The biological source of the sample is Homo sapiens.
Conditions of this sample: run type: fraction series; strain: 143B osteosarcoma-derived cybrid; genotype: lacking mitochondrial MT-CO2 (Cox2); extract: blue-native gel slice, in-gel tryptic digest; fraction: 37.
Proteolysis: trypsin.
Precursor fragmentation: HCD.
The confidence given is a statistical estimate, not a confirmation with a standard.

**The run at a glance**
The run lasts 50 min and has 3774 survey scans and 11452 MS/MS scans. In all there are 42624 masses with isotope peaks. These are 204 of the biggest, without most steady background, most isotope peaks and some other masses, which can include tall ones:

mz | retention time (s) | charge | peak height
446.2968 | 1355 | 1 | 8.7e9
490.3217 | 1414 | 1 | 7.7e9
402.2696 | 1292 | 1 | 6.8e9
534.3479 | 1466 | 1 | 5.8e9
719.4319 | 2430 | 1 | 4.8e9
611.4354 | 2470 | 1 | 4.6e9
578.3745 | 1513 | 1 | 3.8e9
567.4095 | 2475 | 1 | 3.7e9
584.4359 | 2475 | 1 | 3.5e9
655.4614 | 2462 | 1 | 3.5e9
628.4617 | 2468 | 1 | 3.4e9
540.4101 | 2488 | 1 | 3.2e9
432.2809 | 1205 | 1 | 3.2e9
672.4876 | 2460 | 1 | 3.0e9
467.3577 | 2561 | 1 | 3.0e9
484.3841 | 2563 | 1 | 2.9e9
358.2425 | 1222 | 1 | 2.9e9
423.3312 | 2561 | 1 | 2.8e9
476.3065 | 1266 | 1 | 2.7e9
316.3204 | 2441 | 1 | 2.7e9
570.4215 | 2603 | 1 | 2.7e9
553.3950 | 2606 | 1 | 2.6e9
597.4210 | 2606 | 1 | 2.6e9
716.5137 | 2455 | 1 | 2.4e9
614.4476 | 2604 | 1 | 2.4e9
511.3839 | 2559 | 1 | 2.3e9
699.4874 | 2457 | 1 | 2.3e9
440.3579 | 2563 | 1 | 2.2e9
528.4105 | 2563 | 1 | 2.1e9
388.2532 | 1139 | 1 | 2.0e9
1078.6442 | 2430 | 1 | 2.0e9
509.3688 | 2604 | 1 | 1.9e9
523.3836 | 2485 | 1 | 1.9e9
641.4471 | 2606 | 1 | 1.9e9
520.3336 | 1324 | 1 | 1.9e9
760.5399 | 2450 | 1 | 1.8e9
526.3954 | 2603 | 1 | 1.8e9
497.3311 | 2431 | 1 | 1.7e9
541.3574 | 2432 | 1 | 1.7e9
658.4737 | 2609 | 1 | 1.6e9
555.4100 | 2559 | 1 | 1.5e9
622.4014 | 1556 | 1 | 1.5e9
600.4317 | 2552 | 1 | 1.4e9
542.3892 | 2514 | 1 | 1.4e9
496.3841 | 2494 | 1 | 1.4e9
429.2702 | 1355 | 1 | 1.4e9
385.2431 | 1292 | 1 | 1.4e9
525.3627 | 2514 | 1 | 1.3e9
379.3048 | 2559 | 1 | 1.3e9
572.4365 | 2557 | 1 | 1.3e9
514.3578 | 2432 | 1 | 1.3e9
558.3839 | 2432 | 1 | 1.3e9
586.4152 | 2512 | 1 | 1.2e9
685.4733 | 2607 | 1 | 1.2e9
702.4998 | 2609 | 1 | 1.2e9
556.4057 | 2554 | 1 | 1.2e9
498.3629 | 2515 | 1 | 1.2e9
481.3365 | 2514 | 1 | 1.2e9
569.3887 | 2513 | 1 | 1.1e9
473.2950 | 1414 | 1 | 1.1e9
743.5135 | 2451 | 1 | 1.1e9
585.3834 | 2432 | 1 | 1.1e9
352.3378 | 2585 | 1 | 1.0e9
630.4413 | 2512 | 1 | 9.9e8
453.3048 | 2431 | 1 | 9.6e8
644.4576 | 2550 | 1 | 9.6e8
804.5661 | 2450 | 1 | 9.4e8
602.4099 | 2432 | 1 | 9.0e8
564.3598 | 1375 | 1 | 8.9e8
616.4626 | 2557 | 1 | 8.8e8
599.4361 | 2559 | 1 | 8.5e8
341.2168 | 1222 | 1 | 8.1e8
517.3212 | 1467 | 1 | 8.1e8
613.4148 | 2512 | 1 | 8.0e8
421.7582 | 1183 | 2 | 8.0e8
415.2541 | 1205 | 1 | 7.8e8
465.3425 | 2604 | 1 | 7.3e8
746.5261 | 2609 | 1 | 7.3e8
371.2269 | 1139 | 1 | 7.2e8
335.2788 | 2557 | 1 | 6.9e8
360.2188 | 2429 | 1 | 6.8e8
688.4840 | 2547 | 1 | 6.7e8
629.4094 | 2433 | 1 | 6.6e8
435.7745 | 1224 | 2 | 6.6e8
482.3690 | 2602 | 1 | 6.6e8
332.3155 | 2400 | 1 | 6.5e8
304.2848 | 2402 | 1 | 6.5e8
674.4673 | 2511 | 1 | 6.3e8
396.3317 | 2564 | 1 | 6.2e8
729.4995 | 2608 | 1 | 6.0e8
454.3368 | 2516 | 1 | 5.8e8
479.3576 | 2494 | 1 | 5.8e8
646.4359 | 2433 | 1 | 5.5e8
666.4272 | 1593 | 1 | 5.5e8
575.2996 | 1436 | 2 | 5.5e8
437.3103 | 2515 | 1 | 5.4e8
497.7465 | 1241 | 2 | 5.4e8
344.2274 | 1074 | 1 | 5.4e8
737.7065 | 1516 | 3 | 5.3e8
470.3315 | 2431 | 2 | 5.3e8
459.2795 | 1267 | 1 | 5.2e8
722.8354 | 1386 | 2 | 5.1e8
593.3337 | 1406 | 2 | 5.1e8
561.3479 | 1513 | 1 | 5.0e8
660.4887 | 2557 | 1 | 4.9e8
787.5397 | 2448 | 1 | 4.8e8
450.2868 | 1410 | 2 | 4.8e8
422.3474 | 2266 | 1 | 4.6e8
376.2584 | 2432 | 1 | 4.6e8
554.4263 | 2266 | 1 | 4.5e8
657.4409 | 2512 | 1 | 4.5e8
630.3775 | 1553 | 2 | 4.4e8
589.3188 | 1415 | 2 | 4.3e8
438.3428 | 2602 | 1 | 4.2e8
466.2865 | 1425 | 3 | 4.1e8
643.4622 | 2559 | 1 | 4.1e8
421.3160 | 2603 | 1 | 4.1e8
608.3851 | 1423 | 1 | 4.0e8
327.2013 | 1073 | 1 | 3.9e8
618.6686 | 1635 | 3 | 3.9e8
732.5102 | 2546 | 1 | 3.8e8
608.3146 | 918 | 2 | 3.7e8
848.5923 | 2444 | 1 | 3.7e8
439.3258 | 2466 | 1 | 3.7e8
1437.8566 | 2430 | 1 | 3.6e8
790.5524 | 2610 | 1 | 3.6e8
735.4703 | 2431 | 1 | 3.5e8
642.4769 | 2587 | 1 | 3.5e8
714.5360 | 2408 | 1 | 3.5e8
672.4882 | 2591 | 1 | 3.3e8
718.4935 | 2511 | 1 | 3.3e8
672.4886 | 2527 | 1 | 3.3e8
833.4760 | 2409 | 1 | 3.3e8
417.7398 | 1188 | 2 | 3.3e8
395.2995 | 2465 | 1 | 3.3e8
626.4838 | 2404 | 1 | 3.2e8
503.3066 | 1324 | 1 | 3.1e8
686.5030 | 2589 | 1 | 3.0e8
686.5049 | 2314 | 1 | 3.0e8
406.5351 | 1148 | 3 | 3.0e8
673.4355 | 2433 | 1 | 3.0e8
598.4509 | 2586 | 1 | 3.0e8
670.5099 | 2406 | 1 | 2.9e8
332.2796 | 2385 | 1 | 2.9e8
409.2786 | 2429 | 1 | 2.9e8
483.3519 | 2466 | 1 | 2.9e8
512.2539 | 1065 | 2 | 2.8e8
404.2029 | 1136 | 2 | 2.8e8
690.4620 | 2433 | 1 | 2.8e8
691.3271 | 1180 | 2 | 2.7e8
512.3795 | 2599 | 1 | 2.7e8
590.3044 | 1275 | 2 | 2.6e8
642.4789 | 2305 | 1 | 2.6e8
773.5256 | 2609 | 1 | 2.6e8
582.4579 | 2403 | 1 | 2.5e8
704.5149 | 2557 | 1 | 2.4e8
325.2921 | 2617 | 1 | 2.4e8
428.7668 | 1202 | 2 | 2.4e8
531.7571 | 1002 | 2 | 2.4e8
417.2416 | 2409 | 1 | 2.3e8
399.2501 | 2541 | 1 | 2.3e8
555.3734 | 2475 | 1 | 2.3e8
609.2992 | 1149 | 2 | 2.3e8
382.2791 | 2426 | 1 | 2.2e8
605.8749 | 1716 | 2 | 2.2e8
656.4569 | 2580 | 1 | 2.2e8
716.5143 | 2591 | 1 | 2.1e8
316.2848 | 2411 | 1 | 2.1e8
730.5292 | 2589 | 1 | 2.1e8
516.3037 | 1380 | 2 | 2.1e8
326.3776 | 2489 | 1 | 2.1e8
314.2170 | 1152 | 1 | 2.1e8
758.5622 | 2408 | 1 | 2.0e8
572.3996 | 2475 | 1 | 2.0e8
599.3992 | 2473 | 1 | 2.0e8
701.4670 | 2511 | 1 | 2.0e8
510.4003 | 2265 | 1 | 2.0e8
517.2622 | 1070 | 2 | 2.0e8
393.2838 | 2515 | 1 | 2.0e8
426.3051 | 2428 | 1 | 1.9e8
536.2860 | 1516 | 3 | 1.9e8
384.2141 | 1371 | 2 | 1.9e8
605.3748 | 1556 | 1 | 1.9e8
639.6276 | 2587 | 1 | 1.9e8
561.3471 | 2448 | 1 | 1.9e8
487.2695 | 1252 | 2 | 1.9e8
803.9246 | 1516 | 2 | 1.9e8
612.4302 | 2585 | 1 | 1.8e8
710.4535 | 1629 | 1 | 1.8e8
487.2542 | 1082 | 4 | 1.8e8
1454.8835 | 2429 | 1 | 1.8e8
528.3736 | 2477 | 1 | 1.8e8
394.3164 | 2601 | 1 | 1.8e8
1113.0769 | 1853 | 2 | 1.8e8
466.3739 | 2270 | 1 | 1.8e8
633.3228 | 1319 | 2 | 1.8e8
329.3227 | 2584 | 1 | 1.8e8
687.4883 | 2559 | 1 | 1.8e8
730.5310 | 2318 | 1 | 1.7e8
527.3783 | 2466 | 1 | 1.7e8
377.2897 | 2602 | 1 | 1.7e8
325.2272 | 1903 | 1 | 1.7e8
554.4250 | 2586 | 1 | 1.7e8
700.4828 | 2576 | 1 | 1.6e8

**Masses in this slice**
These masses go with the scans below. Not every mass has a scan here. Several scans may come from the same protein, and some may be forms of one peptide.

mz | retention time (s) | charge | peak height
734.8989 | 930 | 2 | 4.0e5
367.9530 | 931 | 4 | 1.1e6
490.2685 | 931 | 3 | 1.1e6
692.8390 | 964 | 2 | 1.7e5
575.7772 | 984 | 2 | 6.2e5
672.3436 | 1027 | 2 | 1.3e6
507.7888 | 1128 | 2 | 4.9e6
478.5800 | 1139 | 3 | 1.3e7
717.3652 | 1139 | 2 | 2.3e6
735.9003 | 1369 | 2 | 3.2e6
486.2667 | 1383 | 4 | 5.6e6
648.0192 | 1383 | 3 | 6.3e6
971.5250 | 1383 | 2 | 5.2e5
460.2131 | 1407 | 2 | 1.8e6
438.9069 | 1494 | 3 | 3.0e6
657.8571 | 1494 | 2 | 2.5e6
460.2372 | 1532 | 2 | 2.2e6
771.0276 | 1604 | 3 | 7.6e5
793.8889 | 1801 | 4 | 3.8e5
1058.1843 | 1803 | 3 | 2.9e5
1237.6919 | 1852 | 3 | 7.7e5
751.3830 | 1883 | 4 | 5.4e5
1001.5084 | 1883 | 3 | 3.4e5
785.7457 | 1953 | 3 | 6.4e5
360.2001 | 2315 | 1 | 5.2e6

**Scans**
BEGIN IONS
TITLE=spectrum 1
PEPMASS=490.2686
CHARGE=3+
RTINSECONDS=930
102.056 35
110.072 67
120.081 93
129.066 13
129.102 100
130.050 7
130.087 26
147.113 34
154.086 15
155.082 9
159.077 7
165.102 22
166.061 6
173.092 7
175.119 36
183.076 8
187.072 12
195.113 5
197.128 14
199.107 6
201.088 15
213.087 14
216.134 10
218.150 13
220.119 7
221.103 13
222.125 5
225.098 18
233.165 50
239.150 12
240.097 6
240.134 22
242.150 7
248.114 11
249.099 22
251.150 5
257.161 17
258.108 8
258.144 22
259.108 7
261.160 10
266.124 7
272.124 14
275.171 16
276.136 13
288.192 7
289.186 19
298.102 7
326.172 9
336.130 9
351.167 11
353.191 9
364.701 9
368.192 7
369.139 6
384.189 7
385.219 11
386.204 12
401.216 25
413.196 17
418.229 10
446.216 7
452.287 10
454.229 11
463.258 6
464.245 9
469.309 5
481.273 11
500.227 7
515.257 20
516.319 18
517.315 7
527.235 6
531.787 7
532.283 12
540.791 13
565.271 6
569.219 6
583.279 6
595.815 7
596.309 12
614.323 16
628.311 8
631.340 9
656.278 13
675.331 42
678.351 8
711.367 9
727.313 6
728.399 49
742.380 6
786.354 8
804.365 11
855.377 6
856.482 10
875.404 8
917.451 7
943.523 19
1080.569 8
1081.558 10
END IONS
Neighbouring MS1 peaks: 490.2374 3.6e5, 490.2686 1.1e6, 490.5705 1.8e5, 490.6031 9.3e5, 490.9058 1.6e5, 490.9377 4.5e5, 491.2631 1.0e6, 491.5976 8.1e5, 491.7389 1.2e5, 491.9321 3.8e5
Fragment annotation:
110.072,imm H
120.081,imm F
129.102,y1-H2O
130.087,y1-NH3
147.113,y1
233.165,a2
258.144,y2-NH3
261.160,b2
275.171,y2
326.172,internal-PDL
353.191,internal-HSK
364.701,y6 2+
385.219,y3-H2O
386.204,y3-NH3
413.196,internal-FQH
454.229,internal-PDLQ
463.258,y8-H2O 2+
500.227,internal-FQHS
516.319,y4
531.787,y9-H2O 2+
532.283,y9-NH3 2+
540.791,y9 2+
595.815,y10-H2O 2+
596.309,y10-NH3 2+
614.323,y5-NH3
631.340,y5
678.351,y11 2+
711.367,y6-NH3
728.399,y6
856.482,y7
943.523,y8
1080.569,y9
Matches: {"IFQHSKPDLQQK": "99%"}
Source protein: NBAS subunit of NRZ tethering complex (NBAS, A2RRP1)
Probably co-isolated: QKIVQAEGEAEAAK, charge 3, m/z 491.26; its peaks: y2 218.150, b2 257.161, y3 289.186, y4 418.229, b4 469.309, y7 675.331

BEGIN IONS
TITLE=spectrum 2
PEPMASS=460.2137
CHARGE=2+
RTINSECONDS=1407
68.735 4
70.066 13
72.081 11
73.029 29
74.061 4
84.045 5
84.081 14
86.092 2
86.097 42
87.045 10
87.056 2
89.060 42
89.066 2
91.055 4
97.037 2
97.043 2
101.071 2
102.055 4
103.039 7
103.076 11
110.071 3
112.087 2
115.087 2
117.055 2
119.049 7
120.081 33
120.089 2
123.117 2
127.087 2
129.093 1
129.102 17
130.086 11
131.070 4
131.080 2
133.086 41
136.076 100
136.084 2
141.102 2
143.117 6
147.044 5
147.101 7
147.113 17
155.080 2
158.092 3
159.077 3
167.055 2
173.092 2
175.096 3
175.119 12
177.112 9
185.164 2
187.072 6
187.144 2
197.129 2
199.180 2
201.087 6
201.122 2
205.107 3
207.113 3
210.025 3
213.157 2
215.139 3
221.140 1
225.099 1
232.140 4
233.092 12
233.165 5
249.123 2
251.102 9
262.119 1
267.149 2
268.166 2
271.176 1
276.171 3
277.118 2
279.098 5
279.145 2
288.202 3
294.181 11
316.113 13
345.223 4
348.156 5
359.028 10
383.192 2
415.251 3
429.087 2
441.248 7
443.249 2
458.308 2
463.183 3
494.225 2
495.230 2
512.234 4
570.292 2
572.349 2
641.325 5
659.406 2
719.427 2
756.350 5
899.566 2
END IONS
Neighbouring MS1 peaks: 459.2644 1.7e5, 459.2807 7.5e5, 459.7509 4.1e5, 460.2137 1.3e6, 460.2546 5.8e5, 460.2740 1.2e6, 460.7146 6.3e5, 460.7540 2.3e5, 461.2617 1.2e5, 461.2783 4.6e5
Fragment annotation:
84.045,imm E-H2O
84.081,imm K-NH3
102.055,imm E
120.081,imm F
129.102,y1-H2O
130.086,y1-NH3
136.076,imm Y
147.113,y1
251.102,a2
276.171,y2-H2O
279.098,b2
294.181,y2
316.113,internal-DAE
348.156,internal-AEF
441.248,y3
463.183,internal-DAEF
570.292,y4
641.325,y5
756.350,y6
Matches: {"YDAEFFK": "99%"}
Source protein: NBAS subunit of NRZ tethering complex (NBAS, A2RRP1)

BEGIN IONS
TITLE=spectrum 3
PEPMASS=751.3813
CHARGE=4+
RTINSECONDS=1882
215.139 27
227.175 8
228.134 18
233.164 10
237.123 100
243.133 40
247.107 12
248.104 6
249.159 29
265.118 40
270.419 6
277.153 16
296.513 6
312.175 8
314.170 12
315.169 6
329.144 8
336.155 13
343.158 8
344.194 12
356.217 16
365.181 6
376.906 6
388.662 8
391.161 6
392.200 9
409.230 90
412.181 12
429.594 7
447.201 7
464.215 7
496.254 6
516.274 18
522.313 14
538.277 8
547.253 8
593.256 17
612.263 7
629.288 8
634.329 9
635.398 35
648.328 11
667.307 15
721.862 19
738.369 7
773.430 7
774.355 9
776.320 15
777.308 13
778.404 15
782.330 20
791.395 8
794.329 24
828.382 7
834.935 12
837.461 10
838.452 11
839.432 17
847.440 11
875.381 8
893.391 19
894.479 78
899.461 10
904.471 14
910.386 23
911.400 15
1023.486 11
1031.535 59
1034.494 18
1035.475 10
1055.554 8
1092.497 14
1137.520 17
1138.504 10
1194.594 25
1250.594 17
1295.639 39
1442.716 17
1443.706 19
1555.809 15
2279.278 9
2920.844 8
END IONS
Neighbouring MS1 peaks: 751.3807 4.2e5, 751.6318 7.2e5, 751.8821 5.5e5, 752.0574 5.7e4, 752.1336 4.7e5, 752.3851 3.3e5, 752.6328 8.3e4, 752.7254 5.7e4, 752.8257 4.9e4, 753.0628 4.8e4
Fragment annotation:
215.139,internal-LE-CO
227.175,internal-IL
228.134,internal-VQ
237.123,a2
243.133,internal-LE
247.107,b2-H2O
265.118,b2
312.175,y2
314.170,internal-ALE
329.144,internal-AQE
336.155,b3
356.217,internal-LEI
392.200,y3-NH3
409.230,y3
464.215,b4
516.274,y9 2+
522.313,y4
593.256,b5
635.398,y5
648.328,y11 2+
721.862,y12 2+
776.320,b7-H2O
777.308,b7-NH3
778.404,y13 2+
794.329,b7
834.935,y14 2+
837.461,y7
875.381,b8-H2O
893.391,b8
894.479,y8
899.461,y15 2+
1031.535,y9
1055.554,y18 2+
1092.497,b10
1194.594,y10
1295.639,y11
1442.716,y12
1555.809,y13
Matches: {"TYAQESNVQALEILFTYHGSDLLPHR": "99%"}
Source protein: NBAS subunit of NRZ tethering complex (NBAS, A2RRP1)

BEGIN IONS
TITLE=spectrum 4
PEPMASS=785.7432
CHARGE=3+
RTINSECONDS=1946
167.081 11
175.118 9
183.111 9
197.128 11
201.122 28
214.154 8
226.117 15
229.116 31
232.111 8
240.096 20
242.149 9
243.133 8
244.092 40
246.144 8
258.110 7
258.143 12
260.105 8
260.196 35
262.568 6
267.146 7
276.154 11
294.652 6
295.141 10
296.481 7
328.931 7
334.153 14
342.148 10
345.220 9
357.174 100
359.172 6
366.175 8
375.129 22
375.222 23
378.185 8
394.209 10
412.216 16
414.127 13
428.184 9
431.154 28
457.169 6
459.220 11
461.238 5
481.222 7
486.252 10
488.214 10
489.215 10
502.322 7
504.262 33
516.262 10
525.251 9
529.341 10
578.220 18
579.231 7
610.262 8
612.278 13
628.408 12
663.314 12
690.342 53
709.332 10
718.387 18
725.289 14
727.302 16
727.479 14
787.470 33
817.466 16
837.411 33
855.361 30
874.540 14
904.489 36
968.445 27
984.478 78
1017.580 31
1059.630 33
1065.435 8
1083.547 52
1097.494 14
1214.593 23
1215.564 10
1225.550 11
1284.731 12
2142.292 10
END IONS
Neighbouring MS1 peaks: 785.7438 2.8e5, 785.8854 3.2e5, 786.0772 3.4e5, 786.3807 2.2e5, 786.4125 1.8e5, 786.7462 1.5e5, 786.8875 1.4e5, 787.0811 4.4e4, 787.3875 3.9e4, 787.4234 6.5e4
Fragment annotation:
258.143,y2-H2O
276.154,y2
366.175,b3
428.184,b7 2+
502.322,y4
612.278,b5
718.387,y6
727.302,b6
817.466,y7
855.361,b7
904.489,y8
968.445,b8
1017.580,y9
1097.494,b9
1225.550,b10
Matches: {"LHDM(+15.99)VDQLEQILSVSELLEK": "98%"}
Source protein: NBAS subunit of NRZ tethering complex (NBAS, A2RRP1)

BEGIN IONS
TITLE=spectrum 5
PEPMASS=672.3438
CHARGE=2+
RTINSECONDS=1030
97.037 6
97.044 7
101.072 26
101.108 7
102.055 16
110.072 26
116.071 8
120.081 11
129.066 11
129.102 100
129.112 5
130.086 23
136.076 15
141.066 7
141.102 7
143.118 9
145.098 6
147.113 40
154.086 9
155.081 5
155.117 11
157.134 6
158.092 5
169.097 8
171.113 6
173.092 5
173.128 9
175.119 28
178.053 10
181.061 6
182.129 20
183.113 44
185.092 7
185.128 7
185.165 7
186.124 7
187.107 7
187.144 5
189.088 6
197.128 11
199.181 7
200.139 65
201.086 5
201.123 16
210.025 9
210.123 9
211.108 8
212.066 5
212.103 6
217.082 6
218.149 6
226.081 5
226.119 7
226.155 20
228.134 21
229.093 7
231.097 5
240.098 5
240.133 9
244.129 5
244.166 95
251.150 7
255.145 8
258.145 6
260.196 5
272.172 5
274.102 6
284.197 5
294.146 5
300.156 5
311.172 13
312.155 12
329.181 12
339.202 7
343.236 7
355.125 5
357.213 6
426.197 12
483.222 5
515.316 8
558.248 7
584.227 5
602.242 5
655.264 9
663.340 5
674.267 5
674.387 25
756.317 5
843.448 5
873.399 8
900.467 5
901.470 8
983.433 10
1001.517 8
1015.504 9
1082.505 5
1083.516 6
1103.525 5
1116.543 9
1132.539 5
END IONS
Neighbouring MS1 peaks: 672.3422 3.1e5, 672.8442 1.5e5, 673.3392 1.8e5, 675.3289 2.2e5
Fragment annotation:
101.072,a1
101.108,imm K
129.102,y1-H2O
130.086,y1-NH3
147.113,y1
200.139,a2
210.123,b2-H2O
211.108,b2-NH3
226.155,y2-H2O
228.134,b2
240.133,internal-GVT-H2O
244.166,y2
258.145,internal-GVT
274.102,internal-TN(+0.98)G
311.172,b3-H2O
312.155,b3-NH3
329.181,b3
343.236,y3
426.197,b4-H2O
483.222,b5-H2O
515.316,y5
558.248,b6
655.264,b7-H2O
663.340,precursor-H2O 2+
843.448,y9
900.467,y10
983.433,b11-H2O
1015.504,y11
1082.505,b12-H2O
1083.516,b12-NH3
1116.543,y12
Matches: {"QVTN(+0.98)GGDGVTAVPK": "90%"}
Source protein: NBAS subunit of NRZ tethering complex (NBAS, A2RRP1)

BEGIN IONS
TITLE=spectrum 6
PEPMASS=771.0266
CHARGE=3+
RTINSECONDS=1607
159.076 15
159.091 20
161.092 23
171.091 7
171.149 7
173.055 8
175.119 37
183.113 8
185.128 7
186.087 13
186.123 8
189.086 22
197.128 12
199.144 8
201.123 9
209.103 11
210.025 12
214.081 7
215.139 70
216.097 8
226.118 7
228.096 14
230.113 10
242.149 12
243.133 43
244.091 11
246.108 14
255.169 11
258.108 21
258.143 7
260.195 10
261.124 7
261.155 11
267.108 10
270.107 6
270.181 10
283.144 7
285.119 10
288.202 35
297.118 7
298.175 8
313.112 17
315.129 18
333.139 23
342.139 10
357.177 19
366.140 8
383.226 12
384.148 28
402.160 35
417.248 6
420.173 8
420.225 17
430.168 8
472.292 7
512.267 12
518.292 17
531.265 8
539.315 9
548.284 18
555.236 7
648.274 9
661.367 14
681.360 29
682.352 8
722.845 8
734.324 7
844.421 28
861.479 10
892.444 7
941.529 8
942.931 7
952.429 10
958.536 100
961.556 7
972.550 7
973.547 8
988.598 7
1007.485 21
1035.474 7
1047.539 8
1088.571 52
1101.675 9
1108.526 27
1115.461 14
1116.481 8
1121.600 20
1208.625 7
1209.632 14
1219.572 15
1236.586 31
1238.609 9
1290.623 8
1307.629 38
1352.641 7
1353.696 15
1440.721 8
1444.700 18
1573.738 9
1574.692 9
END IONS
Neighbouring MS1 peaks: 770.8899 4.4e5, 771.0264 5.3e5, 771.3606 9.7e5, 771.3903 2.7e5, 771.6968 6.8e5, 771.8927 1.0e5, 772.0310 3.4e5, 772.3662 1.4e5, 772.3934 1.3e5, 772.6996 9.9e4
Fragment annotation:
175.119,y1
215.139,a2
243.133,b2
288.202,y2
297.118,internal-ENA-H2O
315.129,internal-ENA
357.177,b3
417.248,y3
518.292,y4
681.360,y5
722.845,y11 2+
734.324,b12 2+
844.421,y6
1007.485,y7
1108.526,y8
1219.572,y9-NH3
1236.586,y9
1290.623,y10-NH3
1307.629,y10
1444.700,y11
1573.738,y12
Matches: {"LENAFYEHAQTYYYTEIR": "99%"}
Source protein: Trafficking protein particle complex subunit 11 (TRAPPC11, Q7Z392)

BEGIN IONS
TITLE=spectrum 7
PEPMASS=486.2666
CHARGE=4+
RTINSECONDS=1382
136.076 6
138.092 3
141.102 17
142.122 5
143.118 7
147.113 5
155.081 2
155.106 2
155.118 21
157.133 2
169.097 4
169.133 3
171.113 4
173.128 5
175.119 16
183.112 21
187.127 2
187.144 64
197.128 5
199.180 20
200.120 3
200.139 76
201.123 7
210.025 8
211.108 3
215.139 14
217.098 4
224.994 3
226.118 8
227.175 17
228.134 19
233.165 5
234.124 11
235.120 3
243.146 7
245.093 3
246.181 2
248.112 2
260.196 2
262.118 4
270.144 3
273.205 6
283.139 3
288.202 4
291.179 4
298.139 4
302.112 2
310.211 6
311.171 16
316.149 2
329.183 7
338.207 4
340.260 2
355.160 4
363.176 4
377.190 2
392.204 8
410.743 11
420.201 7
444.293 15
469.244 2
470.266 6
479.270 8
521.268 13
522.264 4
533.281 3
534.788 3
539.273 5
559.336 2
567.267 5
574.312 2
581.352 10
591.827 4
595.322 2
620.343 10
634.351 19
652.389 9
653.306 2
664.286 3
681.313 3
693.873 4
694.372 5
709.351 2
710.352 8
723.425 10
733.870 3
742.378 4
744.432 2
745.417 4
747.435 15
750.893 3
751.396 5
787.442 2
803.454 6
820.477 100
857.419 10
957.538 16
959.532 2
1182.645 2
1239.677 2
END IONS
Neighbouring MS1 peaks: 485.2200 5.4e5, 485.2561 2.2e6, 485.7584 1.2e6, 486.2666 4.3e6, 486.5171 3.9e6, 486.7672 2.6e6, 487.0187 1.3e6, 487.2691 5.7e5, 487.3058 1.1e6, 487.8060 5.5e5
Fragment annotation:
141.102,internal-PA-CO
155.081,internal-GP
169.097,internal-PA
175.119,y1
187.144,internal-IT-CO
197.128,internal-IT-H2O
200.139,a2
211.108,b2-NH3
215.139,internal-IT
226.118,internal-PQ
228.134,b2
234.124,internal-NF-CO
235.120,internal-HP
262.118,internal-NF
283.139,internal-GPQ
288.202,y2
291.179,y5 2+
311.171,b3-H2O
329.183,b3
363.176,internal-PQH
377.190,internal-HPAA
410.743,y8 2+
420.201,internal-GPQH
444.293,y4
479.270,y9 2+
533.281,internal-PAAHGV
534.788,y10-NH3 2+
581.352,y5
591.827,y11 2+
620.343,y12 2+
652.389,y6
693.873,y13 2+
694.372,y13 2+ isotope
723.425,y7
742.378,b7-H2O
750.893,y14 2+
751.396,y14 2+ isotope
803.454,y8-NH3
820.477,y8
957.538,y9
1182.645,y11
1239.677,y12
Matches: {"NITLNFGPQHPAAHGVLR": "99%"}
Source protein: NADH dehydrogenase [ubiquinone] iron-sulfur protein 2, mitochondrial (NDUFS2, O75306)

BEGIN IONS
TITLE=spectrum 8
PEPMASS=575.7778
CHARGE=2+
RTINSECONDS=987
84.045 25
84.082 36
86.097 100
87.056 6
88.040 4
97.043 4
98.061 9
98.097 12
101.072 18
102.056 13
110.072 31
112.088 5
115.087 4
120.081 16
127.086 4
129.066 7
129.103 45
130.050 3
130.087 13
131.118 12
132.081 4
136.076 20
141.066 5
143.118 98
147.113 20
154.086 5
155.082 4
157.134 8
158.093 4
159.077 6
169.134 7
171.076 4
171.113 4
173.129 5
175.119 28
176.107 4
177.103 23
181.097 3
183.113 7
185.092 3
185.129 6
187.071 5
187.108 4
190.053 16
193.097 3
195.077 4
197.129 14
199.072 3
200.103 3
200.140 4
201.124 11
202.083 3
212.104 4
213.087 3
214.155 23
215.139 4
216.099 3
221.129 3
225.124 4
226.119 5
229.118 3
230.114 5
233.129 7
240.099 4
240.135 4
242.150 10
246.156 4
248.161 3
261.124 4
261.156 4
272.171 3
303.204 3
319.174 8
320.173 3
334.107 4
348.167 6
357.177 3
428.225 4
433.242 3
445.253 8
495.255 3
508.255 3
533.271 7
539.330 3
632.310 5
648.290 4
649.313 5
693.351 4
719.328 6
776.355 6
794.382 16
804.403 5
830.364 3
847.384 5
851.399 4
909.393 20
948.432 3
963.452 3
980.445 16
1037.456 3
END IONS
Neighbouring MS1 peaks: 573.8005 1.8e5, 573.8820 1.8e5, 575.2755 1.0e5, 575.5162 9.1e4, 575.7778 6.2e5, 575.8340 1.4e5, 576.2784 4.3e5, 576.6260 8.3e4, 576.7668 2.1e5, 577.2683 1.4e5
Fragment annotation:
84.045,imm E-H2O
86.097,imm L/I
88.040,imm D
101.072,imm Q
102.056,imm E
112.088,imm R-NH3
136.076,imm Y
143.118,a1
158.093,y1-NH3
171.113,b1
175.119,y1
214.155,a2
242.150,b2
246.156,y2
357.177,b3
428.225,y4-NH3
445.253,y4
794.382,y7
980.445,y9
Matches: {"(+57.02)-IADGYEQAAR": "75%", "other": "25%"}
Source protein: T-complex protein 1 subunit epsilon (CCT5, P48643), if the peptide is right

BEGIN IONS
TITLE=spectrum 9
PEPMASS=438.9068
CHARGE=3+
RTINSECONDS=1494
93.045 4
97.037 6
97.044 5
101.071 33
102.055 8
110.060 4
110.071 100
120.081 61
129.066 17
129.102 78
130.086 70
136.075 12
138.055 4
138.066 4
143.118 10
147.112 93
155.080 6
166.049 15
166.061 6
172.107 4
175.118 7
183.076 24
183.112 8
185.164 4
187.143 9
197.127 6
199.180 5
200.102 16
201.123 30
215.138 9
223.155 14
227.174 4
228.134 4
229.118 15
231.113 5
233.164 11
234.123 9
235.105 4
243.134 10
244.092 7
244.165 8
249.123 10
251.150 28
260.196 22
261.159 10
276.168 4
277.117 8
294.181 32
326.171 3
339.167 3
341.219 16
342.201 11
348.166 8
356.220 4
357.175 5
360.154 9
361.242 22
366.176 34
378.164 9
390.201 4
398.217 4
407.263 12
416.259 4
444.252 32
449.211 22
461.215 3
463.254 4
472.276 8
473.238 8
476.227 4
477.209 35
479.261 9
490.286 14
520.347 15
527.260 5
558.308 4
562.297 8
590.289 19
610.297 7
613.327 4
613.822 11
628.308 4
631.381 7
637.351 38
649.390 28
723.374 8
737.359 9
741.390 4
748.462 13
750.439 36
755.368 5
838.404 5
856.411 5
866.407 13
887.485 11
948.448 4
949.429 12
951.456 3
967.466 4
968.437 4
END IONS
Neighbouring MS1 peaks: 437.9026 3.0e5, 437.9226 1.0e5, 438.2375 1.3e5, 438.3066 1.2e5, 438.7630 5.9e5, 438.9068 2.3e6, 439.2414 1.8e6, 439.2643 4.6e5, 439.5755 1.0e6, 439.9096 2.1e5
Fragment annotation:
101.071,imm Q
102.055,imm E
110.071,imm H
120.081,imm F
129.102,y1-H2O
130.086,y1-NH3
147.112,y1
172.107,a2
183.076,b2-NH3
200.102,b2
260.196,y2
357.175,internal-QDL
360.154,internal-FET-H2O
361.242,y3
366.176,internal-DLH
378.164,internal-FET
390.201,internal-LFE
398.217,internal-HLF
444.252,y7 2+
472.276,y4-H2O
479.261,internal-DLHL
490.286,y4
527.260,internal-HLFE
558.308,y9 2+
613.327,y10-H2O 2+
613.822,y10-NH3 2+
637.351,y5
750.439,y6
Matches: {"AQDLHLFETLK": "99%"}
Source protein: NBAS subunit of NRZ tethering complex (NBAS, A2RRP1)

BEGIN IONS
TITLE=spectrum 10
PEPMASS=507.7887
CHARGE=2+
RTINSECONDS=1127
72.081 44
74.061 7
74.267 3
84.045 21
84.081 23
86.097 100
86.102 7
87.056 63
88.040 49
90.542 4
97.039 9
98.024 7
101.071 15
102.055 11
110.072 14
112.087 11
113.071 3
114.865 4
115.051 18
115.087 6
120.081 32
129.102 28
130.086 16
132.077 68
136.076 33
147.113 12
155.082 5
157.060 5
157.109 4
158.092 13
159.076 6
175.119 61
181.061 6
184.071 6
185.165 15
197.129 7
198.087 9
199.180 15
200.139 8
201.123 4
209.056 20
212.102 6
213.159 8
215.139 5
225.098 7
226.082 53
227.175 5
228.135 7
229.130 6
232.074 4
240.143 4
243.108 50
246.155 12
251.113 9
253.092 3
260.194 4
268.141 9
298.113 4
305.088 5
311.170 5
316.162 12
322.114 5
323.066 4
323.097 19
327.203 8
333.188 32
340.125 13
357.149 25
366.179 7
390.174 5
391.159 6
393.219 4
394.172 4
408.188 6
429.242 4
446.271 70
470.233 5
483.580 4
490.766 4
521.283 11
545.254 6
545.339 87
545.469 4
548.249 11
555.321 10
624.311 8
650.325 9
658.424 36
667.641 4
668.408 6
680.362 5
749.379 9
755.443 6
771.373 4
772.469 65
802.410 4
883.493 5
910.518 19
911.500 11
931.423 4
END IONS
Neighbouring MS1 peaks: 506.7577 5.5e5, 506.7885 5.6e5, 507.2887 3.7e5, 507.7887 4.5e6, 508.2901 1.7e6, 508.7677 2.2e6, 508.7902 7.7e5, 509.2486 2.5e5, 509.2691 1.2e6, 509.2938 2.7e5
Fragment annotation:
72.081,imm V
84.045,imm Q-NH3
86.097,imm L/I
87.056,a1
101.071,imm Q
112.087,imm R-NH3
157.109,y1-H2O
158.092,y1-NH3
159.076,internal-SA
175.119,y1
185.165,internal-IV-CO
200.139,internal-NI-CO
201.123,internal-LS
213.159,internal-IV
225.098,b2-H2O
226.082,b2-NH3
228.135,internal-NI
229.130,y2-NH3
243.108,b2
246.155,y2
316.162,y3-NH3
327.203,internal-NIV
333.188,y3
340.125,b3-NH3
357.149,b3
429.242,y4-NH3
446.271,y4
470.233,b4
545.339,y5
658.424,y6
755.443,y7-NH3
772.469,y7
883.493,y8-NH3
Matches: {"NQNIVLSAR": "99%"}
Source protein: NBAS subunit of NRZ tethering complex (NBAS, A2RRP1)

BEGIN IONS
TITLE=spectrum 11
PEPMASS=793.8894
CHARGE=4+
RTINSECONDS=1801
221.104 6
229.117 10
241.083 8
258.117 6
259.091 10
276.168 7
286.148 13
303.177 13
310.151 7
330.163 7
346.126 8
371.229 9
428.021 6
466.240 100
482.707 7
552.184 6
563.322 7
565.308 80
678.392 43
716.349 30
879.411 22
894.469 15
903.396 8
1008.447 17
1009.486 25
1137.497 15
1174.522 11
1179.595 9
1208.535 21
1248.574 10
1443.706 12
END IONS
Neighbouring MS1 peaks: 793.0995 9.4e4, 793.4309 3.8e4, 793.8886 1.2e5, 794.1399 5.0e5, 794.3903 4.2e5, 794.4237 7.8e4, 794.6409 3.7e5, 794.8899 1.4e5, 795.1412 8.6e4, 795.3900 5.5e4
Fragment annotation:
229.117,internal-LD
241.083,internal-EE-H2O
259.091,internal-EE
286.148,y2-NH3
303.177,y2
310.151,internal-AHT
330.163,internal-IES
346.126,internal-ESE
371.229,b3
466.240,y3
565.308,y4
678.392,y5
716.349,b6
879.411,b7
894.469,y7
1008.447,b8
1009.486,y8
1137.497,b9
1179.595,y10
1208.535,b10
1443.706,y12
Matches: {"KIESEEYEEALSLAHTYGLDTDLVYQR": "99%"}
Source protein: NBAS subunit of NRZ tethering complex (NBAS, A2RRP1)

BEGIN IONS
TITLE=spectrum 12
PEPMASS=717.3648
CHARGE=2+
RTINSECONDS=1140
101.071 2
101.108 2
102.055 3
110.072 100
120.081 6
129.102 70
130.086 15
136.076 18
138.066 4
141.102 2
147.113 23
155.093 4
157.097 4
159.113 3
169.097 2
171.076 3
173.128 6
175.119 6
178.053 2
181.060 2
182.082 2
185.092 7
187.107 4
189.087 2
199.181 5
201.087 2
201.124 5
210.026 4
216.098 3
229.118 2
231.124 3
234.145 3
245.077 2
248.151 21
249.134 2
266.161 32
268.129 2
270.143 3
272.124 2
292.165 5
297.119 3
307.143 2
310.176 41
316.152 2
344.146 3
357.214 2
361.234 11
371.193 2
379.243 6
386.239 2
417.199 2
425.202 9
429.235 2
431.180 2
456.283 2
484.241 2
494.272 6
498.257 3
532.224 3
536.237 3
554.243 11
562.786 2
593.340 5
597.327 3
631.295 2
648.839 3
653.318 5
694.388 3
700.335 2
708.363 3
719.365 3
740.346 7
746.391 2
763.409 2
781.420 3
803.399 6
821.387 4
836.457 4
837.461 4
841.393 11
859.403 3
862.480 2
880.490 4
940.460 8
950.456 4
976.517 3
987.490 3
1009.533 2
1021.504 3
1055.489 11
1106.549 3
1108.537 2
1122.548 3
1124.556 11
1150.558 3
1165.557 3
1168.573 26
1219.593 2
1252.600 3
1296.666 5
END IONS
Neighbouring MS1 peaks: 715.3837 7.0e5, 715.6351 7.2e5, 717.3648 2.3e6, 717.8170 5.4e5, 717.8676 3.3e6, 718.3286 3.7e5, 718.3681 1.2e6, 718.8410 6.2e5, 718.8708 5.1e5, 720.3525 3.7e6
Fragment annotation:
101.108,imm K
102.055,imm E
110.072,imm H
129.102,y1-H2O
130.086,y1-NH3
136.076,imm Y
147.113,y1
159.113,internal-SV-CO
169.097,internal-SV-H2O
171.076,internal-TS-H2O
173.128,internal-VT-CO
187.107,internal-SV
189.087,internal-TS
201.124,internal-VT
229.118,internal-LD
245.077,internal-ED
248.151,b2-H2O
249.134,b2-NH3
266.161,b2
292.165,y2-H2O
310.176,y2
316.152,internal-DVT
344.146,internal-VED
357.214,internal-KLD
361.234,b3-H2O
379.243,b3
417.199,internal-TSVE
425.202,y3
429.235,internal-LDVT
431.180,internal-SVED
456.283,internal-KLDV
494.272,b4
536.237,y4-H2O
554.243,y4
562.786,b10 2+
593.340,b5
648.839,y11 2+
653.318,y5
694.388,b6
708.363,precursor-H2O 2+
740.346,y6
763.409,b7-H2O
781.420,b7
841.393,y7
862.480,b8-H2O
880.490,b8
940.460,y8
1009.533,b9
1055.489,y9
1106.549,b10-H2O
1124.556,b10
1150.558,y10-H2O
1168.573,y10
1296.666,y11
Matches: {"HKLDVTSVEDYK": "99%"}
Source protein: T-complex protein 1 subunit epsilon (CCT5, P48643)

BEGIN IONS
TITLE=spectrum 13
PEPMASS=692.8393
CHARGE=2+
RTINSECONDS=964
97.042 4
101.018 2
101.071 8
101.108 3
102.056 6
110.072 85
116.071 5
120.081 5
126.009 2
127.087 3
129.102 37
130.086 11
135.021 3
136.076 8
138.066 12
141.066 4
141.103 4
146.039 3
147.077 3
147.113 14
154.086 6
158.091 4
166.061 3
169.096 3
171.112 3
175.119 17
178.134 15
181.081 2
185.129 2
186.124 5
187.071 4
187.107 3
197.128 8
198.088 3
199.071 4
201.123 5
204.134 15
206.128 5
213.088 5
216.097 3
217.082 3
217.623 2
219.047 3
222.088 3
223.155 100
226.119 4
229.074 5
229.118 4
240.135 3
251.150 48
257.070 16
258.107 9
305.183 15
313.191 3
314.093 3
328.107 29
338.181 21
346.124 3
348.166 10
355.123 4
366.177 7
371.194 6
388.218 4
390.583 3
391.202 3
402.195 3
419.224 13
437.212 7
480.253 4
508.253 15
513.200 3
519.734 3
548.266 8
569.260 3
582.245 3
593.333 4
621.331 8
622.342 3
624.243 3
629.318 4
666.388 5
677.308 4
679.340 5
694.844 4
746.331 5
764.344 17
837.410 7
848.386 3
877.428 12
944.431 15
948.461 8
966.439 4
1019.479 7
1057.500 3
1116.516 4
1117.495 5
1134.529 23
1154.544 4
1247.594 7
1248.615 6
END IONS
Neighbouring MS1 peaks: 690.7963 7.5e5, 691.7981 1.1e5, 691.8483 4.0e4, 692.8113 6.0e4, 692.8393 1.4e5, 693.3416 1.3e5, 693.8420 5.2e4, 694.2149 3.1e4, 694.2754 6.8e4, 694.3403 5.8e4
Fragment annotation:
101.108,imm K
102.056,imm E
110.072,imm H
129.102,y1-H2O
130.086,y1-NH3
147.113,y1
185.129,internal-AL
186.124,y2-H2O
187.071,internal-DA
187.107,y2-NH3
198.088,internal-NT-H2O
199.071,internal-SE-H2O
201.123,internal-LS
204.134,y2
216.097,internal-NT
217.082,internal-SE
223.155,a2
229.118,internal-ID
251.150,b2
258.107,internal-DAA
305.183,y3
338.181,a3
346.124,internal-SEE
348.166,b3-H2O
366.177,b3
371.194,internal-IDAA
402.195,y4-NH3
419.224,y4
437.212,b4
480.253,a5
508.253,b5
548.266,y5
621.331,b6
677.308,y6
746.331,y7-H2O
764.344,y7
837.410,b8
877.428,y8
948.461,y9
966.439,b9
1116.516,y11-H2O
1117.495,y11-NH3
1134.529,y11
1247.594,y12
Matches: {"HIDAALSEENTGK": "99%"}
Source protein: Interstitial collagenase (MMP1, P03956)

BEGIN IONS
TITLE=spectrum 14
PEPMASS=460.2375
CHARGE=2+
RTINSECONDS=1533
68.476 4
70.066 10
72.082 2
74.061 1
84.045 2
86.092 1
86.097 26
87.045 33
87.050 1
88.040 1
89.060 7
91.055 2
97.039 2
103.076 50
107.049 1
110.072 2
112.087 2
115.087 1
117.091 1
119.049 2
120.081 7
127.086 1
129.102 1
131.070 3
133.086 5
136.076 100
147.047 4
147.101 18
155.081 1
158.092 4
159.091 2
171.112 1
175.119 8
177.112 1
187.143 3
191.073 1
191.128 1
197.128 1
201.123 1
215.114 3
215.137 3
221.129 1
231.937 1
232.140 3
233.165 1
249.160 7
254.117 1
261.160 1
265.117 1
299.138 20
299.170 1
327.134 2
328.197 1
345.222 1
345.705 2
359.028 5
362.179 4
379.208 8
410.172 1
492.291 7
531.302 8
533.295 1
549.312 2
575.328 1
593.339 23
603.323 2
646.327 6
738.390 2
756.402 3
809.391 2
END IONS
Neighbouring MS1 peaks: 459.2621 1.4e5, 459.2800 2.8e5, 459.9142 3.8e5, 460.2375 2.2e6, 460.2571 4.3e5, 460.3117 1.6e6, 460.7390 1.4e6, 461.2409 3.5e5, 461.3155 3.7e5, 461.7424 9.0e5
Fragment annotation:
74.061,imm T
86.097,imm L/I
112.087,imm R-NH3
120.081,imm F
136.076,imm Y
158.092,y1-NH3
175.119,y1
187.143,internal-TL-CO
197.128,internal-TL-H2O
215.114,y2-NH3
215.137,internal-TL
232.140,y2
233.165,internal-LF-CO
261.160,internal-LF
265.117,internal-YT
299.138,a2
327.134,b2
362.179,y3-NH3
379.208,y3
410.172,b3-H2O
492.291,y4
575.328,y5-H2O
593.339,y5
738.390,y6-H2O
756.402,y6
Matches: {"YYTLFGR": "99%"}
Source protein: Bifunctional glutamate/proline--tRNA ligase (EPRS1, P07814)

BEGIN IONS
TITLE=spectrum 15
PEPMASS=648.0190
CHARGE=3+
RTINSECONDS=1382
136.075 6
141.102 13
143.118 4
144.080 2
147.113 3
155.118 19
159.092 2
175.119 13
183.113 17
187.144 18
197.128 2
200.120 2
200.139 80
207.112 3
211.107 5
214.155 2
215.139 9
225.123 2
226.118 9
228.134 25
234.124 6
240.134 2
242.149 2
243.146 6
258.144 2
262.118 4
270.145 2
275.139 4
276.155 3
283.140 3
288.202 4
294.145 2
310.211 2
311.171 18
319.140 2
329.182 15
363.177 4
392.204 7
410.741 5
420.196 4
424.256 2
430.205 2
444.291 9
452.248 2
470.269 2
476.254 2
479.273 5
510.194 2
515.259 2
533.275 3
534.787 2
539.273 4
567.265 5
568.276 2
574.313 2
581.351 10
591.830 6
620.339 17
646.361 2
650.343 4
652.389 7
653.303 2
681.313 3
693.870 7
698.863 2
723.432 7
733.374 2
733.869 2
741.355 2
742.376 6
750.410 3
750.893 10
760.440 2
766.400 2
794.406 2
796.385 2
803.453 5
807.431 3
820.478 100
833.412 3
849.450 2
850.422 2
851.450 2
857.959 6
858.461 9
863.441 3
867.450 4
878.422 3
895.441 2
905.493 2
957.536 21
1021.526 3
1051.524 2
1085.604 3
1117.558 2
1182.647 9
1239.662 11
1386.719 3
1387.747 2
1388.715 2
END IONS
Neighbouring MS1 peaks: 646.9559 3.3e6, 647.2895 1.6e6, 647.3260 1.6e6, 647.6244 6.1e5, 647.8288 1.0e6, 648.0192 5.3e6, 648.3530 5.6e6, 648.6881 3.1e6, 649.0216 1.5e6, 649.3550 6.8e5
The same neutral mass as scan 7, at another charge and at about the same time. Shared peaks include that scan's y9, y9 2+, y11, y11 2+, y12, y12 2+, y13 2+ and y14 2+.
Fragment annotation:
175.119,y1
187.144,internal-IT-CO
197.128,internal-IT-H2O
200.139,a2
211.107,b2-NH3
215.139,internal-IT
226.118,internal-PQ
228.134,b2
234.124,internal-NF-CO
240.134,internal-PAA
262.118,internal-NF
283.140,internal-GPQ
288.202,y2
311.171,b3-H2O
319.140,internal-NFG
329.182,b3
363.177,internal-PQH
410.741,y8 2+
420.196,internal-GPQH
424.256,b4-H2O
430.205,internal-FGPQ
444.291,y4
479.273,y9 2+
534.787,y10-NH3 2+
581.351,y5
591.830,y11 2+
620.339,y12 2+
652.389,y6
693.870,y13 2+
723.432,y7
750.893,y14 2+
803.453,y8-NH3
807.431,y15 2+
820.478,y8
849.450,y16-NH3 2+
857.959,y16 2+
858.461,y16 2+ isotope
905.493,y17-H2O 2+
957.536,y9
1085.604,y10
1182.647,y11
1239.662,y12
1386.719,y13
Matches: {"NITLNFGPQHPAAHGVLR": "99%"}
Source protein: NADH dehydrogenase [ubiquinone] iron-sulfur protein 2, mitochondrial (NDUFS2, O75306)

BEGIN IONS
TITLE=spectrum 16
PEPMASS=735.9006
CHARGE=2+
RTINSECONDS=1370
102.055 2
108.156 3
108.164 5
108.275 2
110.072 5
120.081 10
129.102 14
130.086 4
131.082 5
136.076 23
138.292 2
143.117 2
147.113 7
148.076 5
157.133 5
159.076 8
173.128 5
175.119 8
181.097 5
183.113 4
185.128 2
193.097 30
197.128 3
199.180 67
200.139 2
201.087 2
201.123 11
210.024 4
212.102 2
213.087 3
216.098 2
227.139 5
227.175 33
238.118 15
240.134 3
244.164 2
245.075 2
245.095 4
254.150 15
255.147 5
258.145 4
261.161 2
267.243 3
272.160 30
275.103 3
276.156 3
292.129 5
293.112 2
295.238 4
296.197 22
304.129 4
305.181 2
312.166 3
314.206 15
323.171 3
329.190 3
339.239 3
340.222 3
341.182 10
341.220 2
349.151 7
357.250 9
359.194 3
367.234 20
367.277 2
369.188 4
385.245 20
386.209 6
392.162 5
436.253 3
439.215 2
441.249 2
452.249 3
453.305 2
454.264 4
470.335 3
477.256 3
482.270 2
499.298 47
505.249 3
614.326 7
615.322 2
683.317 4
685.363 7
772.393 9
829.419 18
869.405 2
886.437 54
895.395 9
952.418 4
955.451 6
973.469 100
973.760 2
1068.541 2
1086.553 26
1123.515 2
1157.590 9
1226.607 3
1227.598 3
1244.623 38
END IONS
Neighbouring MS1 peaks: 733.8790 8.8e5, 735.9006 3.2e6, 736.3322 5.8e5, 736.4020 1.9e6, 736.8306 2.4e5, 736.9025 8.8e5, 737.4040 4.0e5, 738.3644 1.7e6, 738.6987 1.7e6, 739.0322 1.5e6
Fragment annotation:
131.082,internal-SA-CO
157.133,internal-AL-CO
159.076,internal-SA
173.128,internal-IS-CO
175.119,y1
183.113,internal-IS-H2O
185.128,internal-AL
199.180,a2
201.123,internal-IS
212.102,internal-GGP
216.098,internal-GSA
227.175,b2
240.134,internal-LSG-H2O
254.150,internal-ISA-H2O
255.147,y2-NH3
258.145,internal-LSG
272.160,internal-ISA
296.197,b3-H2O
312.166,y3-NH3
314.206,b3
329.190,y3
357.250,a4
359.194,internal-SALS
367.234,b4-H2O
369.188,y4-NH3
385.245,b4
482.270,y5-NH3
499.298,y5
614.326,y6
685.363,y7
772.393,y8
829.419,y9
869.405,y10-NH3
886.437,y10
955.451,y11-H2O
973.469,y11
1068.541,y12-H2O
1086.553,y12
1157.590,y13
1226.607,y14-H2O
1227.598,y14-NH3
1244.623,y14
Matches: {"IISALSGGSADLGGPR": "99%"}
Source protein: NBAS subunit of NRZ tethering complex (NBAS, A2RRP1)

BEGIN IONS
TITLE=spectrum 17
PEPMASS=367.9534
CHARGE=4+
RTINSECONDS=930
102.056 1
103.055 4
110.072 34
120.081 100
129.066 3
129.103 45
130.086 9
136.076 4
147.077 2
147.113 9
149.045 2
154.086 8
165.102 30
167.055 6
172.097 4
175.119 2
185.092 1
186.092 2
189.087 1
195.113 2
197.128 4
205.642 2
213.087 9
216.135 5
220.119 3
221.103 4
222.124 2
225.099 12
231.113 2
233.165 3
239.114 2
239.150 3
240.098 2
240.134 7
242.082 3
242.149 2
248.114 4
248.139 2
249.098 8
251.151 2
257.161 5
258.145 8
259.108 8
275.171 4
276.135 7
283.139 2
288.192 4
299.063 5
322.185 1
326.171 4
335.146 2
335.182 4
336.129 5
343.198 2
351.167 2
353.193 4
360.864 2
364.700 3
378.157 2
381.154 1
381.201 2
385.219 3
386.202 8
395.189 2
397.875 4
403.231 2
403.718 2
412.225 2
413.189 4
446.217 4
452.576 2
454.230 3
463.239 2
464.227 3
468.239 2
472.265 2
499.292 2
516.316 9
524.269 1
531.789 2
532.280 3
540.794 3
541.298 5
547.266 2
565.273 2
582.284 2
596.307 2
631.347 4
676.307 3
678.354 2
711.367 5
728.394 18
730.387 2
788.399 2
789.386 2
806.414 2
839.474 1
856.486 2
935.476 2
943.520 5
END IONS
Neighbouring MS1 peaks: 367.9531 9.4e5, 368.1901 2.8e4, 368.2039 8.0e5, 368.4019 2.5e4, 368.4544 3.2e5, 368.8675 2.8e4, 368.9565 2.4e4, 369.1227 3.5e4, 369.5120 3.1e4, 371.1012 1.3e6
Same neutral mass as scan 1, at another charge and at about the same time. Recurring here: scan 1's y4, y5, y6, y6 2+, y7, y8, y9 2+ and y11 2+.
Fragment annotation:
110.072,imm H
120.081,imm F
129.103,y1-H2O
130.086,y1-NH3
147.113,y1
185.092,internal-PD-CO
213.087,internal-PD
216.135,internal-SK
225.099,internal-HS
233.165,a2
242.149,internal-LQ
248.139,internal-FQ-CO
257.161,y2-H2O
258.145,y2-NH3
275.171,y2
276.135,internal-FQ
326.171,internal-PDL
335.182,internal-HSK-H2O
353.193,internal-HSK
360.864,y9 3+
364.700,y6 2+
385.219,y3-H2O
386.202,y3-NH3
403.231,y3
452.576,y11 3+
454.230,internal-PDLQ
468.239,b8-H2O 2+
472.265,y8 2+
499.292,y4-NH3
516.316,y4
531.789,y9-H2O 2+
532.280,y9-NH3 2+
540.794,y9 2+
582.284,internal-PDLQQ
596.307,y10-NH3 2+
631.347,y5
678.354,y11 2+
711.367,y6-NH3
728.394,y6
839.474,y7-NH3
856.486,y7
935.476,b8-H2O
943.520,y8
Matches: {"IFQHSKPDLQQK": "99%"}
Source protein: NBAS subunit of NRZ tethering complex (NBAS, A2RRP1)

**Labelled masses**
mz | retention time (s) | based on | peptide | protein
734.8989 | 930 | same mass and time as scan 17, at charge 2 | IFQHSKPDLQQK | NBAS
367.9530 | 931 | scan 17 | IFQHSKPDLQQK | NBAS
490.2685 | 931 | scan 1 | IFQHSKPDLQQK | NBAS
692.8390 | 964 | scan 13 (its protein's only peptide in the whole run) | HIDAALSEENTGK | MMP1 (rests on one peptide)
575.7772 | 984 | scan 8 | (+57.02)-IADGYEQAAR (uncertain) | CCT5, if the peptide is right
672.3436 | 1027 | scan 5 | QVTN(+0.98)GGDGVTAVPK | NBAS
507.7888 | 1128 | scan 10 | NQNIVLSAR | NBAS
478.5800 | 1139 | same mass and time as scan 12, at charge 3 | HKLDVTSVEDYK | CCT5
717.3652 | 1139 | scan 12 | HKLDVTSVEDYK | CCT5
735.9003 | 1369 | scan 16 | IISALSGGSADLGGPR | NBAS
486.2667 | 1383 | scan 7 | NITLNFGPQHPAAHGVLR | NDUFS2
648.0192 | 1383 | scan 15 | NITLNFGPQHPAAHGVLR | NDUFS2
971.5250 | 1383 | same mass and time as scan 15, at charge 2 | NITLNFGPQHPAAHGVLR | NDUFS2
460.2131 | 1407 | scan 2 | YDAEFFK | NBAS
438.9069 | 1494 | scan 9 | AQDLHLFETLK | NBAS
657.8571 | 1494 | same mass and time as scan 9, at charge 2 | AQDLHLFETLK | NBAS
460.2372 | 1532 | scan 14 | YYTLFGR | EPRS1
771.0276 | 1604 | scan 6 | LENAFYEHAQTYYYTEIR | TRAPPC11
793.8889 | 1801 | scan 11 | KIESEEYEEALSLAHTYGLDTDLVYQR | NBAS
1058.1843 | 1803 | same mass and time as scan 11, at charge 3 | KIESEEYEEALSLAHTYGLDTDLVYQR | NBAS
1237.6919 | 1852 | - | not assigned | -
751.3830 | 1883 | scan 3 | TYAQESNVQALEILFTYHGSDLLPHR | NBAS
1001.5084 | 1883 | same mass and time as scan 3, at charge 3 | TYAQESNVQALEILFTYHGSDLLPHR | NBAS
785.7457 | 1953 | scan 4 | LHDM(+15.99)VDQLEQILSVSELLEK | NBAS
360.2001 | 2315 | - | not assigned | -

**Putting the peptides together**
- Scans 1, 2, 3, 4, 5, 9, 10, 11, 16 and 17: 9 peptides of NBAS subunit of NRZ tethering complex (NBAS, A2RRP1). These scans cover residues 285-298, 533-559, 712-718, 722-756, 972-983, 1033-1052, 1723-1733 and 2044-2059 of its 2371 residues.